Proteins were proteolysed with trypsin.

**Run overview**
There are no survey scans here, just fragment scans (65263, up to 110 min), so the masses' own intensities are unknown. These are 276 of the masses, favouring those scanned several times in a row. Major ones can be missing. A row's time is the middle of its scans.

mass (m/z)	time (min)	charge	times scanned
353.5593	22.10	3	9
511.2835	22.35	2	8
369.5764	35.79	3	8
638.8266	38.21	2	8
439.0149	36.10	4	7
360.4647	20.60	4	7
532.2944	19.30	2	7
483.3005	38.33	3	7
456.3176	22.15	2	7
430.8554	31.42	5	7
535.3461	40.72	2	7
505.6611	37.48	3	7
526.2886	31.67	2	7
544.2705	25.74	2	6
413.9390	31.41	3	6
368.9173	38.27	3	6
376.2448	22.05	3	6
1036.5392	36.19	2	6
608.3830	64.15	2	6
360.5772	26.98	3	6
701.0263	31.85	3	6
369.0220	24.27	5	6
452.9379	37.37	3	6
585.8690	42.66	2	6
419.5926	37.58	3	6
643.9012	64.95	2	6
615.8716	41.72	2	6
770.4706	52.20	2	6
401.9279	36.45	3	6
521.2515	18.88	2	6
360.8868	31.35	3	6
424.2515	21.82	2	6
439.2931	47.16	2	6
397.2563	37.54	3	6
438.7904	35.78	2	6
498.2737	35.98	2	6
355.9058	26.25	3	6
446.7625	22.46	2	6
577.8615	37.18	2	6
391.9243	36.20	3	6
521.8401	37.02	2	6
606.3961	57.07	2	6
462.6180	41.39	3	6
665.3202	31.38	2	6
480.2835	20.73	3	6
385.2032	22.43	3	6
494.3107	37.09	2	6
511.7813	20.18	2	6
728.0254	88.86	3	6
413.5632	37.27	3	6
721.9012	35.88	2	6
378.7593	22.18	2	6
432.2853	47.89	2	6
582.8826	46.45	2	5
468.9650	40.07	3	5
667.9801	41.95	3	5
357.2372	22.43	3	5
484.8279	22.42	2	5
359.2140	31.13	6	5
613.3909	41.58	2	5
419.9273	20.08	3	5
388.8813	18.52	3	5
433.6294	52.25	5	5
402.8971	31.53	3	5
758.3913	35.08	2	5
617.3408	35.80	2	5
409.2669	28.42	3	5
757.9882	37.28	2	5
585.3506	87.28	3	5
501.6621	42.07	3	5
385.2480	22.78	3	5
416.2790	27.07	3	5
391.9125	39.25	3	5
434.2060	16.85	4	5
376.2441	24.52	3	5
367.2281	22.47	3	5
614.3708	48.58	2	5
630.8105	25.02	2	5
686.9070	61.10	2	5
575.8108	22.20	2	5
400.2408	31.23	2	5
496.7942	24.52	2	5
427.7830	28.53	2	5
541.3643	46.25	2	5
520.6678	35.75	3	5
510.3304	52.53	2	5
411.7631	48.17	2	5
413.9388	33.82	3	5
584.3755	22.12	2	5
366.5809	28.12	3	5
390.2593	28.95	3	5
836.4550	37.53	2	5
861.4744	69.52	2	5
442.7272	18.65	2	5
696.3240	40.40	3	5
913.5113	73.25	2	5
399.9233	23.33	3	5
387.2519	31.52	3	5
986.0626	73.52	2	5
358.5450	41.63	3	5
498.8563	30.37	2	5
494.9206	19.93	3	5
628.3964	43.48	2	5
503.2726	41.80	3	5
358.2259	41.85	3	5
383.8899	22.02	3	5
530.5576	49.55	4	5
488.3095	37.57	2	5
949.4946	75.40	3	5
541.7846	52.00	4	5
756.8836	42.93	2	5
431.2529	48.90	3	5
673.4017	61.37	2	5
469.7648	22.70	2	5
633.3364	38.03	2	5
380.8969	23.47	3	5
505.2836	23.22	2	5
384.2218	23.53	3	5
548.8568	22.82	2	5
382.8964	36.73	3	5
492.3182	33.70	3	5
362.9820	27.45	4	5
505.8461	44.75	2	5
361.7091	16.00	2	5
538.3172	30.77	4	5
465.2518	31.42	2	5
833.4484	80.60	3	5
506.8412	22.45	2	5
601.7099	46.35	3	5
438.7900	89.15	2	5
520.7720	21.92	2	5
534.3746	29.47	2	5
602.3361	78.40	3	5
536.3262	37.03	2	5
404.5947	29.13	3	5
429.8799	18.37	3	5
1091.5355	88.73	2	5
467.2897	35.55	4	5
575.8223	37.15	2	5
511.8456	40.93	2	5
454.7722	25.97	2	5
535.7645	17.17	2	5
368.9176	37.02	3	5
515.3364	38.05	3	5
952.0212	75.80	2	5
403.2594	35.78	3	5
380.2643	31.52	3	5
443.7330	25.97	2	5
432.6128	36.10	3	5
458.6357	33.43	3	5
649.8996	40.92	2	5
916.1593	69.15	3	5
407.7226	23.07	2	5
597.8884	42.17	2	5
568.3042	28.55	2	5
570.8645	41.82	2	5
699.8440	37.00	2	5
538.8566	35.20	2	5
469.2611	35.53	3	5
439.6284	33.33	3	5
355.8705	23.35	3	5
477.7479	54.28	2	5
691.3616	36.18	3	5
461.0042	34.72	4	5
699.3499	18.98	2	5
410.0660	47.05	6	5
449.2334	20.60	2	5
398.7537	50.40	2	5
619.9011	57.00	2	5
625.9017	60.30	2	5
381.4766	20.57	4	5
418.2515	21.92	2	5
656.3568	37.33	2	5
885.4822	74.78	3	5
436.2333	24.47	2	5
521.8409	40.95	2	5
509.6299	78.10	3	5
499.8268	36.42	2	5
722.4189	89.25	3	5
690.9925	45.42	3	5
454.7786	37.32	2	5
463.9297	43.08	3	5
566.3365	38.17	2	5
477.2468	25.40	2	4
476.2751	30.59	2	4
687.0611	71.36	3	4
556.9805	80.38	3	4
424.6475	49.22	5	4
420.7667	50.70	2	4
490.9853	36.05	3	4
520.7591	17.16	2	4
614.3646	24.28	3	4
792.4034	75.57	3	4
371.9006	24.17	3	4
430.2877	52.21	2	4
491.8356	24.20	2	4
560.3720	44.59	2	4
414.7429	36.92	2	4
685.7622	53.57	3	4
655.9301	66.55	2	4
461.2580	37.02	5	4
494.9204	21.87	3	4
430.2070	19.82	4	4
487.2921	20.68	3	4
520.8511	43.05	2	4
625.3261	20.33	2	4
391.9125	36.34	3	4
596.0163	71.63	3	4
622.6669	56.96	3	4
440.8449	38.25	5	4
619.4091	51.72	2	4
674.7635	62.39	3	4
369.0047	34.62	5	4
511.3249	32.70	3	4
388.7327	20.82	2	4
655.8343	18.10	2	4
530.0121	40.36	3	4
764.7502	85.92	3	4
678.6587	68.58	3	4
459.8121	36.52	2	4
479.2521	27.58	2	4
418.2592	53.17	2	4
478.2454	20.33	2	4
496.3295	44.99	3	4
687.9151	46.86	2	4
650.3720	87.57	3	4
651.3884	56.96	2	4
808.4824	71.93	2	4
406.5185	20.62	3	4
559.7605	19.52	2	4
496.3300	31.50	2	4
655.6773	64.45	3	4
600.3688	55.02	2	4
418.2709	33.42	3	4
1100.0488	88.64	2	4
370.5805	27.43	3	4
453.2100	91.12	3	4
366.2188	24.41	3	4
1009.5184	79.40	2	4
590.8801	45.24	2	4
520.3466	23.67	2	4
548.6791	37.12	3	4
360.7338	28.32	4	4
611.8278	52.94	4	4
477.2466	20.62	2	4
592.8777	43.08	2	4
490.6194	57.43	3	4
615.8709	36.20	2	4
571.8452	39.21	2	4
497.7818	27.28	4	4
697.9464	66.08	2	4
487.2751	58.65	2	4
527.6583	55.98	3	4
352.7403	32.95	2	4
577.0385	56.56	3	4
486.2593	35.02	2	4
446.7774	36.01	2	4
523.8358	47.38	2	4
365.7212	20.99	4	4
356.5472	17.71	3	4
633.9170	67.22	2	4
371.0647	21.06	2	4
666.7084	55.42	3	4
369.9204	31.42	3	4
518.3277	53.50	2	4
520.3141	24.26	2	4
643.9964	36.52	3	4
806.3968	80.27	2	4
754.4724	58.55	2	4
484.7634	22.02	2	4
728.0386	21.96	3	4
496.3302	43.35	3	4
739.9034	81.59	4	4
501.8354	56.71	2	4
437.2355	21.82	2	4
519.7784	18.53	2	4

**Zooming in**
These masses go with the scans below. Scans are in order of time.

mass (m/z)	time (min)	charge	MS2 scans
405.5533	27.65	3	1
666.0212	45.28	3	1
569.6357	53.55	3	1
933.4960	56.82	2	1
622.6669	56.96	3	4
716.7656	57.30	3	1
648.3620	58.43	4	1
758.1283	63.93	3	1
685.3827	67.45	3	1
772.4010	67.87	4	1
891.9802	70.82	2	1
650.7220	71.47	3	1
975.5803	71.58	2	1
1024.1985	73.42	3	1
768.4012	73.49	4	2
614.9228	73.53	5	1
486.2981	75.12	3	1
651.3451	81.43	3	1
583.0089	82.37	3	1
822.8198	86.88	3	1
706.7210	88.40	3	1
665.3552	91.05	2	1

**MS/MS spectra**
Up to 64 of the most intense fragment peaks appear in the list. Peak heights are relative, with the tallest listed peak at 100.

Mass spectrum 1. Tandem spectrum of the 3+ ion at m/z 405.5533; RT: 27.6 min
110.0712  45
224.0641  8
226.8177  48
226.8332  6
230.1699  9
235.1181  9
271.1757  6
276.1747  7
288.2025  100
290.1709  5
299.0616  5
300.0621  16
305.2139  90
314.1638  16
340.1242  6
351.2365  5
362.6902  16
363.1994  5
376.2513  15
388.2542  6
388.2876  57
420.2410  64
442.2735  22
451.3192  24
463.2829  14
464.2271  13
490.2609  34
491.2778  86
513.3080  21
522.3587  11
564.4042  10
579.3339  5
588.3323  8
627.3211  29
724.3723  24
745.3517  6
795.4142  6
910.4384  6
Assignment: [TMTpro]-DAPHSDLR
Posterior probability: 98%
Marked peaks: [(288.2025, "y2 +LR"), (490.2609, "y4 +SD"), (627.3211, "y5 +H"), (314.1638, "y5²⁺"), (724.3723, "y6 +P"), (362.6902, "y6²⁺"), (795.4142, "y7 +A"), (420.2410, "b1 +[TMTpro]-D"), (491.2778, "b2 +A"), (588.3323, "b3 +P"), (363.1994, "b4²⁺ +H"), (464.2271, "b6²⁺ +SD"), (271.1757, "y2-NH3"), (463.2829, "a2"), (235.1181, "PH internal"), (340.1242, "HSD internal"), (110.0712, "imm. H"), (305.2139, "cleaved tag")]

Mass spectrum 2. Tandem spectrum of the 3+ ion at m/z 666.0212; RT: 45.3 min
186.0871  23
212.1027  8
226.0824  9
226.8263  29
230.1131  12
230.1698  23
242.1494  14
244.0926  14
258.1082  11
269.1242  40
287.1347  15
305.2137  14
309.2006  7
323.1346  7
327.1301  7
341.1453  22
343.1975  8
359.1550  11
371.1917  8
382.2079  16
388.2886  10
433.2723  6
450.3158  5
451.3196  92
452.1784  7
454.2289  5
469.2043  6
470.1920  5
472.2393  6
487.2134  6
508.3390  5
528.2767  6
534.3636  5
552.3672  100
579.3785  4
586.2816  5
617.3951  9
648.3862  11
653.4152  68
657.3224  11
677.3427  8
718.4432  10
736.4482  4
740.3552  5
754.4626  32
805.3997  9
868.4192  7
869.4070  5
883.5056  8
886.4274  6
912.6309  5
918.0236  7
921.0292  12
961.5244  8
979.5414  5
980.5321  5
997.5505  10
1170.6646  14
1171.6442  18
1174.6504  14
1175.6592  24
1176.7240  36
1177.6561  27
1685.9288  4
Assignment: NATLQETQINETTTK[TMTpro]
Posterior probability: 99%
Marked peaks: [(451.3196, "y1 +K[TMTpro]"), (552.3672, "y2 +T"), (653.4152, "y3 +T"), (754.4626, "y4 +T"), (883.5056, "y5 +E"), (997.5505, "y6 +N"), (186.0871, "b2 +NA"), (287.1347, "b3 +T"), (528.2767, "b5 +LQ"), (657.3224, "b6 +E"), (886.4274, "b8 +TQ"), (736.4482, "y4-H2O"), (979.5414, "y6-H2O"), (269.1242, "b3-H2O"), (382.2079, "b4-H2O"), (740.3552, "b7-H2O"), (868.4192, "b8-H2O"), (869.4070, "b8-NH3"), (212.1027, "TQ-H2O internal"), (226.0824, "NE-H2O internal"), (230.1131, "TQ internal"), (242.1494, "LQ internal"), (244.0926, "NE internal"), (258.1082, "QE internal"), (341.1453, "QET-H2O internal"), (343.1975, "TLQ internal"), (359.1550, "QET internal"), (371.1917, "LQE internal"), (472.2393, "TLQE internal"), (487.2134, "QETQ internal"), (305.2137, "cleaved tag")]

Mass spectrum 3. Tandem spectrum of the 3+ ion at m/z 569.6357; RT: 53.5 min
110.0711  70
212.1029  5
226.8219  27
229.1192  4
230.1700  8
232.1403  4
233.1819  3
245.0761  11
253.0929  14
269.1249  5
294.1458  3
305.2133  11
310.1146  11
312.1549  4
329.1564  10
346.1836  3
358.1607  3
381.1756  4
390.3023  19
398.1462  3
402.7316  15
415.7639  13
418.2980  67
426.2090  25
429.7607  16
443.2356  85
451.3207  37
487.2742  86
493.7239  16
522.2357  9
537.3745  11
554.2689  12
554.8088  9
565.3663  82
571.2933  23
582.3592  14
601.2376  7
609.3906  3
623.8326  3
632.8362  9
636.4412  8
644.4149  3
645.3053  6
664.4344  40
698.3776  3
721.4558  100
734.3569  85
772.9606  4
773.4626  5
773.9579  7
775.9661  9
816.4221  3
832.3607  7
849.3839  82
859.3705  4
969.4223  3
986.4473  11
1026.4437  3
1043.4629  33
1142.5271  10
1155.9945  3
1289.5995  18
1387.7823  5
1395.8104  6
Assignment: [TMTpro]-IFVGHDYQPNGR
Posterior probability: 99%
Marked peaks: [(232.1403, "y2 +GR"), (346.1836, "y3 +N"), (443.2356, "y4 +P"), (571.2933, "y5 +Q"), (734.3569, "y6 +Y"), (849.3839, "y7 +D"), (986.4473, "y8 +H"), (493.7239, "y8²⁺"), (1043.4629, "y9 +G"), (522.2357, "y9²⁺"), (1142.5271, "y10 +V"), (1289.5995, "y11 +F"), (645.3053, "y11²⁺"), (418.2980, "b1 +[TMTpro]-I"), (565.3663, "b2 +F"), (664.4344, "b3 +V"), (721.4558, "b4 +G"), (429.7607, "b5²⁺ +H"), (487.2742, "b6²⁺ +D"), (632.8362, "b8²⁺ +YQ"), (329.1564, "y3-NH3"), (426.2090, "y4-NH3"), (554.2689, "y5-NH3"), (832.3607, "y7-NH3"), (969.4223, "y8-NH3"), (1026.4437, "y9-NH3"), (623.8326, "b8-H2O²⁺"), (390.3023, "a1"), (537.3745, "a2"), (636.4412, "a3"), (212.1029, "PN internal"), (253.0929, "HD internal"), (269.1249, "PNG internal"), (310.1146, "GHD internal"), (110.0711, "imm. H"), (305.2133, "cleaved tag")]

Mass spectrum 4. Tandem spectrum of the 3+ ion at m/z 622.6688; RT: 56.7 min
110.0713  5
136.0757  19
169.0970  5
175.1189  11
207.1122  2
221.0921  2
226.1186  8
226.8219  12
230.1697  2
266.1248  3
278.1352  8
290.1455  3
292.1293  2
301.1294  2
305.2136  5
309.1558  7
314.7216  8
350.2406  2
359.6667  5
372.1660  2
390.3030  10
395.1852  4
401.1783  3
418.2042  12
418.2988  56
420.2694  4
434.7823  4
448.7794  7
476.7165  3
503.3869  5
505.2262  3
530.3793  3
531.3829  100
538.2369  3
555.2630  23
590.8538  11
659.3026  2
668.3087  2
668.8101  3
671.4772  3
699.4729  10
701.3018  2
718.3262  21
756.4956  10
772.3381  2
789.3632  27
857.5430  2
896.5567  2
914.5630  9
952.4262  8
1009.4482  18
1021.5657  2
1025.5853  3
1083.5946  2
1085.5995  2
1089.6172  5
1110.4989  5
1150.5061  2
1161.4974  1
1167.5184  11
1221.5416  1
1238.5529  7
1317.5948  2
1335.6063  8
Assignment: [TMTpro]-LIPAGTGYAYHQDR
Posterior probability: 90%
Marked peaks: [(175.1189, "y1 +R"), (290.1455, "y2 +D"), (418.2042, "y3 +Q"), (555.2630, "y4 +H"), (278.1352, "y4²⁺"), (718.3262, "y5 +Y"), (359.6667, "y5²⁺"), (789.3632, "y6 +A"), (395.1852, "y6²⁺"), (952.4262, "y7 +Y"), (476.7165, "y7²⁺"), (1009.4482, "y8 +G"), (505.2262, "y8²⁺"), (1110.4989, "y9 +T"), (1167.5184, "y10 +G"), (1238.5529, "y11 +A"), (1335.6063, "y12 +P"), (668.3087, "y12²⁺"), (418.2988, "b1 +[TMTpro]-L"), (531.3829, "b2 +I"), (699.4729, "b4 +PA"), (756.4956, "b5 +G"), (857.5430, "b6 +T"), (914.5630, "b7 +G"), (401.1783, "y3-NH3"), (538.2369, "y4-NH3"), (701.3018, "y5-NH3"), (772.3381, "y6-NH3"), (1317.5948, "y12-H2O"), (659.3026, "y12-H2O²⁺"), (896.5567, "b7-H2O"), (390.3030, "a1"), (503.3869, "a2"), (671.4772, "a4"), (169.0970, "PA internal"), (221.0921, "GY internal"), (226.1186, "PAG internal"), (266.1248, "HQ internal"), (292.1293, "GYA internal"), (301.1294, "YH internal"), (372.1660, "AYH internal"), (110.0713, "imm. H"), (136.0757, "imm. Y"), (305.2136, "cleaved tag")]

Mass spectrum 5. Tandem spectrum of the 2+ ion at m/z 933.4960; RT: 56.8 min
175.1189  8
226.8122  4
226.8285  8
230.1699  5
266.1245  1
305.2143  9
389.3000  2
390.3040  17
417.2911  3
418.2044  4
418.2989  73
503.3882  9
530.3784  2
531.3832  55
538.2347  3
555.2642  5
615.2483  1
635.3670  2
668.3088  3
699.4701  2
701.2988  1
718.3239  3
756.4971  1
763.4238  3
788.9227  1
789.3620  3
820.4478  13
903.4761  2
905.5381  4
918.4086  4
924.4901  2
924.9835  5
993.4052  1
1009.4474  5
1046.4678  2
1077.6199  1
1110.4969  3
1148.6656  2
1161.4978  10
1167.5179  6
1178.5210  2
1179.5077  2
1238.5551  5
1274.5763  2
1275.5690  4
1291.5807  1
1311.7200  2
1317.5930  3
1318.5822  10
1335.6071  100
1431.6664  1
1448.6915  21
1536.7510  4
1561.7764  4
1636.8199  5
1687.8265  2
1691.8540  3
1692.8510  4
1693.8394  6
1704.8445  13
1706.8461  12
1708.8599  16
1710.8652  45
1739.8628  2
The same neutral mass as scan 4, at another charge and at about the same time. Recurring here: that scan's y5, y6, y8, y9, y10, y11, y12 and y12²⁺.
Assignment: [TMTpro]-LIPAGTGYAYHQDR
Posterior probability: 99%
Marked peaks: [(175.1189, "y1 +R"), (418.2044, "y3 +QD"), (555.2642, "y4 +H"), (718.3239, "y5 +Y"), (789.3620, "y6 +A"), (1009.4474, "y8 +GY"), (1110.4969, "y9 +T"), (1167.5179, "y10 +G"), (1238.5551, "y11 +A"), (1335.6071, "y12 +P"), (668.3088, "y12²⁺"), (1448.6915, "y13 +I"), (418.2989, "b1 +[TMTpro]-L"), (531.3832, "b2 +I"), (699.4701, "b4 +PA"), (756.4971, "b5 +G"), (1077.6199, "b8 +TGY"), (1148.6656, "b9 +A"), (1311.7200, "b10 +Y"), (788.9227, "b12²⁺ +HQ"), (1691.8540, "b13 +D"), (538.2347, "y4-NH3"), (701.2988, "y5-NH3"), (1317.5930, "y12-H2O"), (1318.5822, "y12-NH3"), (1431.6664, "y13-NH3"), (390.3040, "a1"), (503.3882, "a2"), (924.4901, "parent-H2O²⁺"), (924.9835, "parent-NH3²⁺"), (266.1245, "HQ internal"), (305.2143, "cleaved tag"), (1692.8510, "b13 isotope")]

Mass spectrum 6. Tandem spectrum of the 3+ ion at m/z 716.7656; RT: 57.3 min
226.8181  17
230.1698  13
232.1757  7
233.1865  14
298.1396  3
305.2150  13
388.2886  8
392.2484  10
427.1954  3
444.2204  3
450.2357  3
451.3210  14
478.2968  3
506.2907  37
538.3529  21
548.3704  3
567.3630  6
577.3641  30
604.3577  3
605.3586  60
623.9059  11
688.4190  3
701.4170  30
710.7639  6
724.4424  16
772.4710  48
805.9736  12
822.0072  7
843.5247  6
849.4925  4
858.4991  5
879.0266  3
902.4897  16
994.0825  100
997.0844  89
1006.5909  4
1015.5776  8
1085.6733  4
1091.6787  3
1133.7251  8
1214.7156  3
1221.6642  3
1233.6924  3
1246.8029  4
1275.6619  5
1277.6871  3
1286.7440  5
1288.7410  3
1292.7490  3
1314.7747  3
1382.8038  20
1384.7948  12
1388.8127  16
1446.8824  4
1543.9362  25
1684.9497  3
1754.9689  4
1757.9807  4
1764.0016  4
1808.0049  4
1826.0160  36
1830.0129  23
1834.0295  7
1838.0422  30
Assignment: [TMTpro]-SNVPAELK[TMTpro]YSK[TMTpro]
Posterior probability: 99%
Marked peaks: [(451.3210, "y1 +K[TMTpro]"), (538.3529, "y2 +S"), (701.4170, "y3 +Y"), (1133.7251, "y4 +K[TMTpro]"), (567.3630, "y4²⁺"), (1246.8029, "y5 +L"), (623.9059, "y5²⁺"), (1446.8824, "y7 +AE"), (1543.9362, "y8 +P"), (772.4710, "y8²⁺"), (822.0072, "y9²⁺ +V"), (879.0266, "y10²⁺ +N"), (392.2484, "b1 +[TMTpro]-S"), (506.2907, "b2 +N"), (605.3586, "b3 +V"), (902.4897, "b6 +PAE"), (1015.5776, "b7 +L"), (724.4424, "b8²⁺ +K[TMTpro]"), (805.9736, "b9²⁺ +Y"), (849.4925, "b10²⁺ +S"), (478.2968, "a2"), (577.3641, "a3"), (710.7639, "parent-H2O³⁺"), (298.1396, "PAE internal"), (843.5247, "PAELK[TMTpro] internal"), (1006.5909, "PAELK[TMTpro]Y internal"), (305.2150, "cleaved tag")]

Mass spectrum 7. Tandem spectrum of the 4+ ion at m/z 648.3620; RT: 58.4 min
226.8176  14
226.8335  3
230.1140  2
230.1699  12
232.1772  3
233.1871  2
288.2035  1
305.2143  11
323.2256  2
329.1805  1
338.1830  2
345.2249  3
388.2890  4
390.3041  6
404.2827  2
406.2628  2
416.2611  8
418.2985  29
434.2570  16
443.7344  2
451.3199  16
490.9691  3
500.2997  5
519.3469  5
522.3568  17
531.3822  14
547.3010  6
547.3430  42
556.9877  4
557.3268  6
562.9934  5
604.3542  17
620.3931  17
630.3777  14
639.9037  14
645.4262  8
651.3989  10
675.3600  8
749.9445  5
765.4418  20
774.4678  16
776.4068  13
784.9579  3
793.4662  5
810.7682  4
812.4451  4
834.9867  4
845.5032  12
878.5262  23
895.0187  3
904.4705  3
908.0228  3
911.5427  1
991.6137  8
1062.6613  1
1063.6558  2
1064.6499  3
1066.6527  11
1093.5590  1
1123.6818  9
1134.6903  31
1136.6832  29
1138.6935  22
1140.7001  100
Assignment: [TMTpro]-RK[TMTpro]LESFESTQTQMAGLR
Posterior probability: 90%
Marked peaks: [(288.2035, "y2 +LR"), (345.2249, "y3 +G"), (416.2611, "y4 +A"), (547.3010, "y5 +M"), (675.3600, "y6 +Q"), (338.1830, "y6²⁺"), (776.4068, "y7 +T"), (904.4705, "y8 +Q"), (749.9445, "b7²⁺"), (500.2997, "b7³⁺"), (793.4662, "b8²⁺ +S"), (562.9934, "b9³⁺ +T"), (908.0228, "b10²⁺ +Q"), (443.7344, "y8-H2O²⁺"), (784.9579, "b8-NH3²⁺"), (834.9867, "b9-H2O²⁺"), (305.2143, "cleaved tag")]

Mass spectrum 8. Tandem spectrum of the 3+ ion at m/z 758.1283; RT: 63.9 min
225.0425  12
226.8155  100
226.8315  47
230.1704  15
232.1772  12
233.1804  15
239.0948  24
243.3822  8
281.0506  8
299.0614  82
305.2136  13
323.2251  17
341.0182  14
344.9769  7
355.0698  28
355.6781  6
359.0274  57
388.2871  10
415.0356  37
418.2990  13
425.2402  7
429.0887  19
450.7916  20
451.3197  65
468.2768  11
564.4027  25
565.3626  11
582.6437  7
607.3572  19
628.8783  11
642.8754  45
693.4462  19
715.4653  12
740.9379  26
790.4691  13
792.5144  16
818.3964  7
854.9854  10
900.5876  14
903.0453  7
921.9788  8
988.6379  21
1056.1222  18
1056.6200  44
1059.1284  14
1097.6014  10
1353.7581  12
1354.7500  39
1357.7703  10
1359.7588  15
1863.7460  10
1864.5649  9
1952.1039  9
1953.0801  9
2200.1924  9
Assignment: [TMTpro]-YK[TMTpro]PESAPVVEIK[TMTpro]
Posterior probability: 99%
Marked peaks: [(451.3197, "y1 +K[TMTpro]"), (564.4027, "y2 +I"), (693.4462, "y3 +E"), (792.5144, "y4 +V"), (988.6379, "y6 +PV"), (903.0453, "y11²⁺"), (468.2768, "b1 +[TMTpro]-Y"), (900.5876, "b2 +K[TMTpro]"), (450.7916, "b2²⁺"), (607.3572, "b5²⁺ +PES"), (642.8754, "b6²⁺ +A"), (740.9379, "b8²⁺ +PV"), (790.4691, "b9²⁺ +V"), (854.9854, "b10²⁺ +E"), (425.2402, "PVVE internal"), (305.2136, "cleaved tag")]

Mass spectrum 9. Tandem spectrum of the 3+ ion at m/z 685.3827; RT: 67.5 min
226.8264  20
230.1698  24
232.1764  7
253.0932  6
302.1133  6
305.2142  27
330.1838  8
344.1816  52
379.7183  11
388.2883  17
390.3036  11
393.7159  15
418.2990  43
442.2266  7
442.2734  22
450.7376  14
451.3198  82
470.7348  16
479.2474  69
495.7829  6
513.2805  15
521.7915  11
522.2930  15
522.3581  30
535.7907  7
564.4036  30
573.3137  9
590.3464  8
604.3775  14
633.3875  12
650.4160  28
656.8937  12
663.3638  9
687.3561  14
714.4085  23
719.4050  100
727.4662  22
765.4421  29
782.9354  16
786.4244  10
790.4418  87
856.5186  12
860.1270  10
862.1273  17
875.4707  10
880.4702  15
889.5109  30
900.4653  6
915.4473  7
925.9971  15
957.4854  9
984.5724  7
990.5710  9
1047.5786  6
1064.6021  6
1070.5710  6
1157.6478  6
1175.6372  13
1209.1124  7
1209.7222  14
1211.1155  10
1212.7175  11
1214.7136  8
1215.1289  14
Assignment: [TMTpro]-HMNVNGIQEYLK[TMTpro]
Posterior probability: 99%
Marked peaks: [(451.3198, "y1 +K[TMTpro]"), (564.4036, "y2 +L"), (727.4662, "y3 +Y"), (984.5724, "y5 +QE"), (442.2734, "b1 +[TMTpro]-H"), (573.3137, "b2 +M"), (687.3561, "b3 +N"), (344.1816, "b3²⁺"), (786.4244, "b4 +V"), (393.7159, "b4²⁺"), (900.4653, "b5 +N"), (450.7376, "b5²⁺"), (957.4854, "b6 +G"), (479.2474, "b6²⁺"), (1070.5710, "b7 +I"), (535.7907, "b7²⁺"), (442.2266, "b5-NH3²⁺"), (470.7348, "b6-NH3²⁺"), (305.2142, "cleaved tag")]
Looks chimeric with: [TMTpro]-LWDAVTGQHDK[TMTpro]DDQAK[TMTpro]/4 at m/z 685.63, with y2 522.3581, b2 604.3775, y3 650.4160, b3 719.4050, y4 765.4421, b4 790.4418, y5 880.4702, b5 889.5109, b7 1047.5786, b8 1175.6372

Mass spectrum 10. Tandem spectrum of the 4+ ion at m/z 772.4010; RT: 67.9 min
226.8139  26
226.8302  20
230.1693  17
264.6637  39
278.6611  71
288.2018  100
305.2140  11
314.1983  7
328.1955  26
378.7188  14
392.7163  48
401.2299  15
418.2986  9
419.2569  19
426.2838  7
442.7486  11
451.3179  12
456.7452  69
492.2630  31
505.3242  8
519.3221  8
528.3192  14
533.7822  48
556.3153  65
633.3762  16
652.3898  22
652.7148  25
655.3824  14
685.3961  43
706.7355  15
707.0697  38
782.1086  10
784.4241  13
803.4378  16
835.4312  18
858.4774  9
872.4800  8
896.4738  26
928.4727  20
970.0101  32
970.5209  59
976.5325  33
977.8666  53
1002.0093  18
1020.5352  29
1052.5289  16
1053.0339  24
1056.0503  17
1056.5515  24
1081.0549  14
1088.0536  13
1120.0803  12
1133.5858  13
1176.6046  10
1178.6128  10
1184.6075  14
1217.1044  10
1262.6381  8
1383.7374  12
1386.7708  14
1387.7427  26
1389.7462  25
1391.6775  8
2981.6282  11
Assignment: [TMTpro]-GGHVEQATFWTGLRPM[Oxidation]TPDGTPVVGR
Posterior probability: 90%
Marked peaks: [(685.3961, "y7"), (835.4312, "y16²⁺"), (928.4727, "y17²⁺ +W"), (1002.0093, "y18²⁺ +F"), (1052.5289, "y19²⁺ +T"), (1088.0536, "y20²⁺ +A"), (419.2569, "b2 +[TMTpro]-GG"), (556.3153, "b3 +H"), (278.6611, "b3²⁺"), (655.3824, "b4 +V"), (328.1955, "b4²⁺"), (784.4241, "b5 +E"), (392.7163, "b5²⁺"), (456.7452, "b6²⁺ +Q"), (492.2630, "b7²⁺ +A"), (1178.6128, "y12-CH4SO"), (803.4378, "y16-CH4SO²⁺"), (896.4738, "y17-CH4SO²⁺"), (970.0101, "y18-CH4SO²⁺"), (1020.5352, "y19-CH4SO²⁺"), (1056.0503, "y20-CH4SO²⁺"), (533.7822, "b8-H2O²⁺"), (528.3192, "a3"), (305.2140, "cleaved tag"), (1053.0339, "y19²⁺ isotope"), (1056.5515, "y20-CH4SO²⁺ isotope")]

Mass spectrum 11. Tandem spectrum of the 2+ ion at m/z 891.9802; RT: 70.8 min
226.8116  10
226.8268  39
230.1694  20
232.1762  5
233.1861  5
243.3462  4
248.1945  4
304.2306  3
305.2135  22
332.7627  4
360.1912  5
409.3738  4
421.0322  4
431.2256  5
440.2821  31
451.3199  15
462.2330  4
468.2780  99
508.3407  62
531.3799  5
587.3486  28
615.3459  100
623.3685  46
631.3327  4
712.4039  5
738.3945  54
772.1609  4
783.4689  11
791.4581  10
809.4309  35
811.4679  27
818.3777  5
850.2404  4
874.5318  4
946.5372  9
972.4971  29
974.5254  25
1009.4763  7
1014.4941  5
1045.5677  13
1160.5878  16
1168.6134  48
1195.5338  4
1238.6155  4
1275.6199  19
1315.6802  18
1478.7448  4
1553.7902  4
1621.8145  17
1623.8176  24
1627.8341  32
Assignment: [TMTpro]-YFPVYAN[Deamidated]DGK[TMTpro]
Posterior probability: 99%
Marked peaks: [(451.3199, "y1 +K[TMTpro]"), (508.3407, "y2 +G"), (623.3685, "y3 +D"), (738.3945, "y4 +N[Deamidated]"), (809.4309, "y5 +A"), (972.4971, "y6 +Y"), (1168.6134, "y8 +PV"), (1315.6802, "y9 +F"), (468.2780, "b1 +[TMTpro]-Y"), (615.3459, "b2 +F"), (712.4039, "b3 +P"), (811.4679, "b4 +V"), (974.5254, "b5 +Y"), (1045.5677, "b6 +A"), (1160.5878, "b7 +N[Deamidated]"), (1275.6199, "b8 +D"), (440.2821, "a1"), (587.3486, "a2"), (783.4689, "a4"), (946.5372, "a5"), (360.1912, "PVY internal"), (431.2256, "PVYA internal"), (305.2135, "cleaved tag")]

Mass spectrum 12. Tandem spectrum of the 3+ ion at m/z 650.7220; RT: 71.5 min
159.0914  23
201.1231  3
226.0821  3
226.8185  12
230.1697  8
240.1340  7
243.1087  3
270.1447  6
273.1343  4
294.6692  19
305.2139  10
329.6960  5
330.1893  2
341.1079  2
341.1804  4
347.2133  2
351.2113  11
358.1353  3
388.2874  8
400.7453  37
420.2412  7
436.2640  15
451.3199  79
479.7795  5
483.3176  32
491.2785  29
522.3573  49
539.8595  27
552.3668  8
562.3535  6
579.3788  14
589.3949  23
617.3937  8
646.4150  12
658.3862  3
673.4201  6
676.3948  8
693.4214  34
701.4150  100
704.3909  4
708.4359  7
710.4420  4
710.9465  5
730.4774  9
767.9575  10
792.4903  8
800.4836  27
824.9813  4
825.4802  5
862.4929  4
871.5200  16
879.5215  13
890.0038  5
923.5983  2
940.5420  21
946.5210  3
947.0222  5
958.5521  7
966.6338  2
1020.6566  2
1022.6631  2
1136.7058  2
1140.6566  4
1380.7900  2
Assignment: [TMTpro]-DAPLVASLSVNQK[TMTpro]
Posterior probability: 99%
Marked peaks: [(451.3199, "y1 +K[TMTpro]"), (579.3788, "y2 +Q"), (693.4214, "y3 +N"), (347.2133, "y3²⁺"), (792.4903, "y4 +V"), (879.5215, "y5 +S"), (420.2412, "b1 +[TMTpro]-D"), (491.2785, "b2 +A"), (701.4150, "b4 +PL"), (800.4836, "b5 +V"), (871.5200, "b6 +A"), (958.5521, "b7 +S"), (562.3535, "y2-NH3"), (676.3948, "y3-NH3"), (862.4929, "y5-NH3"), (940.5420, "b7-H2O"), (1140.6566, "b9-H2O"), (673.4201, "a4"), (201.1231, "SL internal"), (243.1087, "NQ internal"), (305.2139, "cleaved tag")]

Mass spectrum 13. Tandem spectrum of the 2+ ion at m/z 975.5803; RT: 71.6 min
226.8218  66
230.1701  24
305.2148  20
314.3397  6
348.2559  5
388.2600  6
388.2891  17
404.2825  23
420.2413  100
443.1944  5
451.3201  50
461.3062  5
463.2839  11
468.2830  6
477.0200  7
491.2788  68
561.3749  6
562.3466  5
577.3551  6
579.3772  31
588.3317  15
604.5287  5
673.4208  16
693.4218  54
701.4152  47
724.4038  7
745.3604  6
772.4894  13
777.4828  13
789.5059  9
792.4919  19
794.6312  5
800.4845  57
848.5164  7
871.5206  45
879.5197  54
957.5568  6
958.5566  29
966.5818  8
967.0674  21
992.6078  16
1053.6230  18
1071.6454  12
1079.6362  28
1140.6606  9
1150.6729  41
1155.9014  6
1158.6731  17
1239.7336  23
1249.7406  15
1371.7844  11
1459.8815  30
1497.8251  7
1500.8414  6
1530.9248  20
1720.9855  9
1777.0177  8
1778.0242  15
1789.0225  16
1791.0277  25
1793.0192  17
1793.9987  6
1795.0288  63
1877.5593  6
The same neutral mass as scan 12, at another charge and at about the same time. Recurring here: scan 12's b5, b6, b7, y1, y2, y3, y4 and y5.
Assignment: [TMTpro]-DAPLVASLSVNQK[TMTpro]
Posterior probability: 99%
Marked peaks: [(451.3201, "y1 +K[TMTpro]"), (579.3772, "y2 +Q"), (693.4218, "y3 +N"), (792.4919, "y4 +V"), (879.5197, "y5 +S"), (992.6078, "y6 +L"), (1079.6362, "y7 +S"), (1150.6729, "y8 +A"), (1249.7406, "y9 +V"), (1459.8815, "y11 +PL"), (1530.9248, "y12 +A"), (420.2413, "b1 +[TMTpro]-D"), (491.2788, "b2 +A"), (588.3317, "b3 +P"), (701.4152, "b4 +L"), (800.4845, "b5 +V"), (871.5206, "b6 +A"), (958.5566, "b7 +S"), (1071.6454, "b8 +L"), (1158.6731, "b9 +S"), (1371.7844, "b11 +VN"), (562.3466, "y2-NH3"), (1053.6230, "b8-H2O"), (1140.6606, "b9-H2O"), (1239.7336, "b10-H2O"), (463.2839, "a2"), (673.4208, "a4"), (772.4894, "a5"), (966.5818, "parent-H2O²⁺"), (967.0674, "parent-NH3²⁺"), (468.2830, "PLVAS internal"), (305.2148, "cleaved tag")]

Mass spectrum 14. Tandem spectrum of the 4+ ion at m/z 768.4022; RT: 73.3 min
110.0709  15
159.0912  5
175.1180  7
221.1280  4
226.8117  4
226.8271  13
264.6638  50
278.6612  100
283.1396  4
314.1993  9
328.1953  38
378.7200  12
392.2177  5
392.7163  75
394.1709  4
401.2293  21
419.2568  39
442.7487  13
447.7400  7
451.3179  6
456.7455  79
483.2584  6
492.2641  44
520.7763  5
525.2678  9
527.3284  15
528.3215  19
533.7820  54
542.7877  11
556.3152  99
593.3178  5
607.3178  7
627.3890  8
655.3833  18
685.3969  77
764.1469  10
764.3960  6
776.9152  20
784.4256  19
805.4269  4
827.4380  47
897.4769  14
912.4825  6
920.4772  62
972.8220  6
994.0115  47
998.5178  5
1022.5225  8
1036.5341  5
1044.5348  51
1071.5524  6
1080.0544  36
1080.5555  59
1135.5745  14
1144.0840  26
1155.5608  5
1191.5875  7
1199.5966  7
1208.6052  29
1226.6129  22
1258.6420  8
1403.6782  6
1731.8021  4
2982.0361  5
Relative to scan 10, the neutral mass is about 16.00 Da lighter. The peaks in common include that scan's b3²⁺, b4, b4²⁺, b5, b5²⁺, b6²⁺, b7²⁺ and y7. Moved by the same mass, divided by the ion's charge: scan 10's y16²⁺ to 827.4380, y17²⁺ to 920.4772, y18²⁺ to 994.0115, y19²⁺ to 1044.5348, y20²⁺ to 1080.0544.
Assignment: [TMTpro]-GGHVEQATFWTGLRPMTPDGTPVVGR
Posterior probability: 99%
Marked peaks: [(175.1180, "y1 +R"), (527.3284, "y5"), (685.3969, "y7 +GT"), (897.4769, "y9 +PD"), (998.5178, "y10 +T"), (1226.6129, "y12 +PM"), (776.9152, "y15²⁺ +GLR"), (827.4380, "y16²⁺ +T"), (920.4772, "y17²⁺ +W"), (994.0115, "y18²⁺ +F"), (1044.5348, "y19²⁺ +T"), (1080.0544, "y20²⁺ +A"), (1144.0840, "y21²⁺ +Q"), (1208.6052, "y22²⁺ +E"), (419.2568, "b2 +[TMTpro]-GG"), (556.3152, "b3 +H"), (278.6612, "b3²⁺"), (655.3833, "b4 +V"), (328.1953, "b4²⁺"), (784.4256, "b5 +E"), (392.7163, "b5²⁺"), (912.4825, "b6 +Q"), (456.7455, "b6²⁺"), (492.2641, "b7²⁺ +A"), (542.7877, "b8²⁺ +T"), (1135.5745, "y21-NH3²⁺"), (1199.5966, "y22-H2O²⁺"), (447.7400, "b6-H2O²⁺"), (483.2584, "b7-H2O²⁺"), (533.7820, "b8-H2O²⁺"), (607.3178, "b9-H2O²⁺"), (528.3215, "a3"), (627.3890, "a4"), (764.1469, "parent-NH3⁴⁺"), (110.0709, "imm. H"), (159.0912, "imm. W"), (764.3960, "parent-NH3⁴⁺ isotope"), (1080.5555, "y20²⁺ isotope")]

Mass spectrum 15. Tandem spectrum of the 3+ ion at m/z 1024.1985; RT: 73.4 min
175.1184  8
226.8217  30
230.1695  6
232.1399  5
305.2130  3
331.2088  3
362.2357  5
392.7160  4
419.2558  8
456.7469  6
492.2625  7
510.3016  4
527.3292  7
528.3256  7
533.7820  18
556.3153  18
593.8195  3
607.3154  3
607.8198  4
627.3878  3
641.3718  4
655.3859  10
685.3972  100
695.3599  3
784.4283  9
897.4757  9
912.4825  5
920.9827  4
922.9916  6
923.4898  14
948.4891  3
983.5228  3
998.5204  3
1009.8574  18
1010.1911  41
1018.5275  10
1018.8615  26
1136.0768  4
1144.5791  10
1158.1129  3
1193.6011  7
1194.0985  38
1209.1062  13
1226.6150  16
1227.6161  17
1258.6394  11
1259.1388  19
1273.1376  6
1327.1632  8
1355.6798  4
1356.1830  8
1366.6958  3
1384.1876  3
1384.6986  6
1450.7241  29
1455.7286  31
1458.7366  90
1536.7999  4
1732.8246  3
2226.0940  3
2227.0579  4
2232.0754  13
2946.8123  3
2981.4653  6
Same neutral mass as scan 14, in a different charge state and at about the same time. Shared peaks include scan 14's b6²⁺, b7²⁺, y1, y5, y7, y9, y10 and y12.
Assignment: [TMTpro]-GGHVEQATFWTGLRPMTPDGTPVVGR
Posterior probability: 99%
Marked peaks: [(175.1184, "y1 +R"), (232.1399, "y2 +G"), (331.2088, "y3 +V"), (527.3292, "y5 +PV"), (685.3972, "y7 +GT"), (897.4757, "y9 +PD"), (998.5204, "y10 +T"), (1226.6150, "y12 +PM"), (362.2357, "b1 +[TMTpro]-G"), (419.2558, "b2 +G"), (556.3153, "b3 +H"), (655.3859, "b4 +V"), (784.4283, "b5 +E"), (392.7160, "b5²⁺"), (912.4825, "b6 +Q"), (456.7469, "b6²⁺"), (983.5228, "b7 +A"), (492.2625, "b7²⁺"), (922.9916, "b14²⁺"), (1136.0768, "b18²⁺"), (1193.6011, "b19²⁺ +D"), (510.3016, "y5-NH3"), (533.7820, "b8-H2O²⁺"), (607.3154, "b9-H2O²⁺"), (528.3256, "a3"), (627.3878, "a4"), (1018.5275, "parent-NH3³⁺"), (305.2130, "cleaved tag"), (607.8198, "b9-H2O²⁺ isotope"), (923.4898, "b14²⁺ isotope"), (1018.8615, "parent-NH3³⁺ isotope"), (1227.6161, "y12 isotope")]

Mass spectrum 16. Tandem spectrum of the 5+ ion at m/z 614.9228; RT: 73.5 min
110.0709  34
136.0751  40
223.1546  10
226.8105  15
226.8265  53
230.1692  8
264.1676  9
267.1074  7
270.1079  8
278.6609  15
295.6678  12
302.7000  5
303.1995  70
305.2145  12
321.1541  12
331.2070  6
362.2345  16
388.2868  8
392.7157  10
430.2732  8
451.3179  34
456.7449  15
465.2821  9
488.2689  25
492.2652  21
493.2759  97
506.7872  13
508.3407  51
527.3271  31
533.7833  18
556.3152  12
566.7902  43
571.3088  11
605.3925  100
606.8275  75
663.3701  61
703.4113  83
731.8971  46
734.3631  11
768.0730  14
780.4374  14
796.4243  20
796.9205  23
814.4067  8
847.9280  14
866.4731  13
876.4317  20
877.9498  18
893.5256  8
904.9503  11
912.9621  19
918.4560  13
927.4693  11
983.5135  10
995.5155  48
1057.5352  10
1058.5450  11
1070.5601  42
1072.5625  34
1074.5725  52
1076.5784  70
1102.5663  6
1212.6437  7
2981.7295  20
The same neutral mass as scan 14, at another charge and at about the same time. Recurring here: that scan's b3, b3²⁺, b5²⁺, b6²⁺, b7²⁺ and y5.
Assignment: [TMTpro]-GGHVEQATFWTGLRPMTPDGTPVVGR
Posterior probability: 90%
Marked peaks: [(331.2070, "y3 +VGR"), (430.2732, "y4 +V"), (527.3271, "y5 +P"), (264.1676, "y5²⁺"), (362.2345, "b1 +[TMTpro]-G"), (556.3152, "b3 +GH"), (278.6609, "b3²⁺"), (392.7157, "b5²⁺ +VE"), (456.7449, "b6²⁺ +Q"), (983.5135, "b7 +A"), (492.2652, "b7²⁺"), (533.7833, "b8-H2O²⁺"), (110.0709, "imm. H"), (305.2145, "cleaved tag")]

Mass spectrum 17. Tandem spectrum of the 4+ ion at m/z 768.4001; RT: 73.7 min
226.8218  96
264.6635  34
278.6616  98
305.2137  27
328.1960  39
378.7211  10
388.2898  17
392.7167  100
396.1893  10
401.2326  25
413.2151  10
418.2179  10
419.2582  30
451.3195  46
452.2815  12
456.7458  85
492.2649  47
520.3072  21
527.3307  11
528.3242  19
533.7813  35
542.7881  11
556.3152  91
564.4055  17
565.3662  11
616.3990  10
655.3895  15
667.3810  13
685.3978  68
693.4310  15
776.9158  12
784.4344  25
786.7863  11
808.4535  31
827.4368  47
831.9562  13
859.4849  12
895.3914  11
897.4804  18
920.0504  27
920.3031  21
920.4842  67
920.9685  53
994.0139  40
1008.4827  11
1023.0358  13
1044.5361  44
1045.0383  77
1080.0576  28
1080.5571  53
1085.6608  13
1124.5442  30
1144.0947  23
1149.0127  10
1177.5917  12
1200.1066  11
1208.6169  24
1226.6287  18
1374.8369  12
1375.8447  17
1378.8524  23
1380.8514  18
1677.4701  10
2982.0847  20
The same neutral mass as scan 15, in a different charge state and at about the same time. Shared peaks include scan 15's b5, b5²⁺, b6²⁺, b7²⁺, y5, y7, y9 and y12.
Assignment: [TMTpro]-GGHVEQATFWTGLRPMTPDGTPVVGR
Posterior probability: 99%
Marked peaks: [(527.3307, "y5"), (685.3978, "y7 +GT"), (897.4804, "y9 +PD"), (1226.6287, "y12 +PMT"), (776.9158, "y15²⁺ +GLR"), (827.4368, "y16²⁺ +T"), (920.4842, "y17²⁺ +W"), (994.0139, "y18²⁺ +F"), (1044.5361, "y19²⁺ +T"), (1080.0576, "y20²⁺ +A"), (1144.0947, "y21²⁺ +Q"), (1208.6169, "y22²⁺ +E"), (419.2582, "b2 +[TMTpro]-GG"), (556.3152, "b3 +H"), (278.6616, "b3²⁺"), (655.3895, "b4 +V"), (328.1960, "b4²⁺"), (784.4344, "b5 +E"), (392.7167, "b5²⁺"), (456.7458, "b6²⁺ +Q"), (492.2649, "b7²⁺ +A"), (542.7881, "b8²⁺ +T"), (667.3810, "y7-H2O"), (1200.1066, "y22-NH3²⁺"), (533.7813, "b8-H2O²⁺"), (528.3242, "a3"), (305.2137, "cleaved tag"), (1045.0383, "y19²⁺ isotope"), (1080.5571, "y20²⁺ isotope")]

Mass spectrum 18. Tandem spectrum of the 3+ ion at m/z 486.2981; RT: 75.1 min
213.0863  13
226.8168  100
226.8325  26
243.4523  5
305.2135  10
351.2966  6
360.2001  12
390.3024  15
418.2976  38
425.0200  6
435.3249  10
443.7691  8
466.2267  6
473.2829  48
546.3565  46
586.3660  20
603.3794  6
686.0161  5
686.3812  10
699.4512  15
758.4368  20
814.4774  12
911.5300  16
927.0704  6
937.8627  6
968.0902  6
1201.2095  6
Assignment: [TMTpro]-LQPDLILNAR
Posterior probability: 90%
Lower-ranked matches: [TMTpro]-IQPDLILNAR (confidence 5%)
The I/L forms fit the peaks equally well.
Marked peaks, assuming the first: [(360.2001, "y3 +NAR"), (473.2829, "y4 +L"), (586.3660, "y5 +I"), (699.4512, "y6 +L"), (814.4774, "y7 +D"), (911.5300, "y8 +P"), (418.2976, "b1 +[TMTpro]-L"), (546.3565, "b2 +Q"), (758.4368, "b4 +PD"), (390.3024, "a1"), (213.0863, "PD internal"), (305.2135, "cleaved tag")]

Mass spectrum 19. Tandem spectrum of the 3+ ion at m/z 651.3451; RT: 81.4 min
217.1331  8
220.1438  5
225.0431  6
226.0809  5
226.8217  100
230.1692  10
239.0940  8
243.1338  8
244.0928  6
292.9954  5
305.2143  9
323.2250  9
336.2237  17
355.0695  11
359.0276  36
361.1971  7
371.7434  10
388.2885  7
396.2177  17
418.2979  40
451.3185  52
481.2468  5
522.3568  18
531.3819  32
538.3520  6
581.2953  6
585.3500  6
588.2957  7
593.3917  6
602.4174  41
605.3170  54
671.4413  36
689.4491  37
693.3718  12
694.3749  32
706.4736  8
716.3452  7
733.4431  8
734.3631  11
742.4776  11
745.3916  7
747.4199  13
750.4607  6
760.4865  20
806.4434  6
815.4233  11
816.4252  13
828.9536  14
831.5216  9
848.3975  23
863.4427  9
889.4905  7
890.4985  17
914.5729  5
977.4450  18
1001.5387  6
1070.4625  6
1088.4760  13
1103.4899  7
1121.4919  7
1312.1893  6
Assignment: [TMTpro]-LLASASQENEPFWR
Posterior probability: 99%
Marked peaks: [(361.1971, "y2 +WR"), (605.3170, "y4 +PF"), (734.3631, "y5 +E"), (848.3975, "y6 +N"), (977.4450, "y7 +E"), (418.2979, "b1 +[TMTpro]-L"), (531.3819, "b2 +L"), (602.4174, "b3 +A"), (689.4491, "b4 +S"), (760.4865, "b5 +A"), (588.2957, "y4-NH3"), (716.3452, "y5-H2O"), (1088.4760, "y8-NH3"), (671.4413, "b4-H2O"), (742.4776, "b5-H2O"), (305.2143, "cleaved tag")]

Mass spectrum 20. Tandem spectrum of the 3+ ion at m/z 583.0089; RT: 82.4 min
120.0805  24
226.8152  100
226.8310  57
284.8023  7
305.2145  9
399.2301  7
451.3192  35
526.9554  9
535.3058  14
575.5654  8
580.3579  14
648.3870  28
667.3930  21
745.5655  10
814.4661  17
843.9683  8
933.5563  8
Assignment: [TMTpro]-ETLLTAFSEK[TMTpro]
Posterior probability: 98%
Marked peaks: [(451.3192, "y1 +K[TMTpro]"), (580.3579, "y2 +E"), (667.3930, "y3 +S"), (814.4661, "y4 +F"), (535.3058, "b2 +[TMTpro]-ET"), (648.3870, "b3 +L"), (933.5563, "b6 +LTA"), (120.0805, "imm. F"), (305.2145, "cleaved tag")]

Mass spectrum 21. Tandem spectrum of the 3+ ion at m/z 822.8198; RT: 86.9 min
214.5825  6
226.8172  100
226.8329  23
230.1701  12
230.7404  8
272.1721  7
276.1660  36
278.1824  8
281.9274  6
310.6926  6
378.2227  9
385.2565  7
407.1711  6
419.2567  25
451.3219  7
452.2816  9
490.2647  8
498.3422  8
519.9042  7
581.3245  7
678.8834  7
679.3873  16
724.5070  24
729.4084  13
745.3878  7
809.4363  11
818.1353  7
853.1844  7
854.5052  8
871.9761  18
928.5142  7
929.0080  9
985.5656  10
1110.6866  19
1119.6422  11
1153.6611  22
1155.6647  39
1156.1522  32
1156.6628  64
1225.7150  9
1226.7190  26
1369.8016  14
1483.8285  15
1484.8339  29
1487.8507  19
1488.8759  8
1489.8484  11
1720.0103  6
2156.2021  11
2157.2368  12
Assignment: [TMTpro]-FEVEK[TMTpro]DTIGDIIILPR
Posterior probability: 99%
Marked peaks: [(272.1721, "y2 +PR"), (385.2565, "y3 +L"), (498.3422, "y4 +I"), (724.5070, "y6 +II"), (1110.6866, "y10"), (1225.7150, "y11 +D"), (452.2816, "b1 +[TMTpro]-F"), (581.3245, "b2 +E"), (809.4363, "b4 +VE"), (678.8834, "b6²⁺ +K[TMTpro]D"), (729.4084, "b7²⁺ +T"), (871.9761, "b10²⁺ +IGD"), (928.5142, "b11²⁺ +I"), (929.0080, "b11²⁺ isotope")]

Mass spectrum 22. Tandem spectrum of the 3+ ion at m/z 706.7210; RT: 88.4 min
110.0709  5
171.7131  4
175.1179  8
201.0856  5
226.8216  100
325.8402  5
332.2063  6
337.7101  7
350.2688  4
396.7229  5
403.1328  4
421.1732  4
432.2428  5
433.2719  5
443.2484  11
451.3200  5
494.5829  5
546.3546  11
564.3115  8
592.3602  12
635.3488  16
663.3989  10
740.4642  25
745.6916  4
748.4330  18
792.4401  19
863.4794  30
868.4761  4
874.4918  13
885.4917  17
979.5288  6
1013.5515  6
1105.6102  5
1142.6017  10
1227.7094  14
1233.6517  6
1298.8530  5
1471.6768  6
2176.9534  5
Assignment: [TMTpro]-TSVAEAIEQHLAFLER
Posterior probability: 99%
Marked peaks: [(175.1179, "y1 +R"), (564.3115, "y4 +FLE"), (635.3488, "y5 +A"), (748.4330, "y6 +L"), (885.4917, "y7 +H"), (443.2484, "y7²⁺"), (1013.5515, "y8 +Q"), (1142.6017, "y9 +E"), (592.3602, "b3 +[TMTpro]-TSV"), (663.3989, "b4 +A"), (792.4401, "b5 +E"), (863.4794, "b6 +A"), (1105.6102, "b8 +IE"), (1233.6517, "b9 +Q"), (201.0856, "AE internal"), (110.0709, "imm. H")]

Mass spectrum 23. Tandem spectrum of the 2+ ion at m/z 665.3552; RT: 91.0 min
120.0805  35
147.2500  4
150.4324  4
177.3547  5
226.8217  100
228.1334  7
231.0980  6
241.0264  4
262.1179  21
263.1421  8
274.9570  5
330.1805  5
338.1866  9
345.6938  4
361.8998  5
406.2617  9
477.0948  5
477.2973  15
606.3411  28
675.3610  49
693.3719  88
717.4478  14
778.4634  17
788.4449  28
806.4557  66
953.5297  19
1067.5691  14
Assignment: [TMTpro]-TAESIFNLM
Posterior probability: 99%
Marked peaks: [(263.1421, "y2 +LM"), (406.2617, "b1 +[TMTpro]-T"), (477.2973, "b2 +A"), (606.3411, "b3 +E"), (693.3719, "b4 +S"), (806.4557, "b5 +I"), (953.5297, "b6 +F"), (1067.5691, "b7 +N"), (675.3610, "b4-H2O"), (788.4449, "b5-H2O"), (778.4634, "a5"), (228.1334, "NL internal"), (262.1179, "FN internal"), (120.0805, "imm. F")]

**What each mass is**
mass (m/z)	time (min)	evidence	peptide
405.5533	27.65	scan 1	[TMTpro]-DAPHSDLR
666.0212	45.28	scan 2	NATLQETQINETTTK[TMTpro]
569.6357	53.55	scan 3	[TMTpro]-IFVGHDYQPNGR
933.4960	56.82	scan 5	[TMTpro]-LIPAGTGYAYHQDR
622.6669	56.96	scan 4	[TMTpro]-LIPAGTGYAYHQDR
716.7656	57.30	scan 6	[TMTpro]-SNVPAELK[TMTpro]YSK[TMTpro]
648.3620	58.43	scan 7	[TMTpro]-RK[TMTpro]LESFESTQTQMAGLR
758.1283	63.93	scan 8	[TMTpro]-YK[TMTpro]PESAPVVEIK[TMTpro]
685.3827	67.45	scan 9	[TMTpro]-HMNVNGIQEYLK[TMTpro]
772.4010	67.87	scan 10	[TMTpro]-GGHVEQATFWTGLRPM[Oxidation]TPDGTPVVGR
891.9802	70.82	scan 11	[TMTpro]-YFPVYAN[Deamidated]DGK[TMTpro]
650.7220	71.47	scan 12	[TMTpro]-DAPLVASLSVNQK[TMTpro]
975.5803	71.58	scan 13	[TMTpro]-DAPLVASLSVNQK[TMTpro]
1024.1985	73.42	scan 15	[TMTpro]-GGHVEQATFWTGLRPMTPDGTPVVGR
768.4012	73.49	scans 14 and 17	[TMTpro]-GGHVEQATFWTGLRPMTPDGTPVVGR
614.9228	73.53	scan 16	[TMTpro]-GGHVEQATFWTGLRPMTPDGTPVVGR
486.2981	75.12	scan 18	[TMTpro]-LQPDLILNAR
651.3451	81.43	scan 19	[TMTpro]-LLASASQENEPFWR
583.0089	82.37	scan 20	[TMTpro]-ETLLTAFSEK[TMTpro]
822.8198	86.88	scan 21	[TMTpro]-FEVEK[TMTpro]DTIGDIIILPR
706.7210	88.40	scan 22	[TMTpro]-TSVAEAIEQHLAFLER
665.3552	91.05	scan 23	[TMTpro]-TAESIFNLM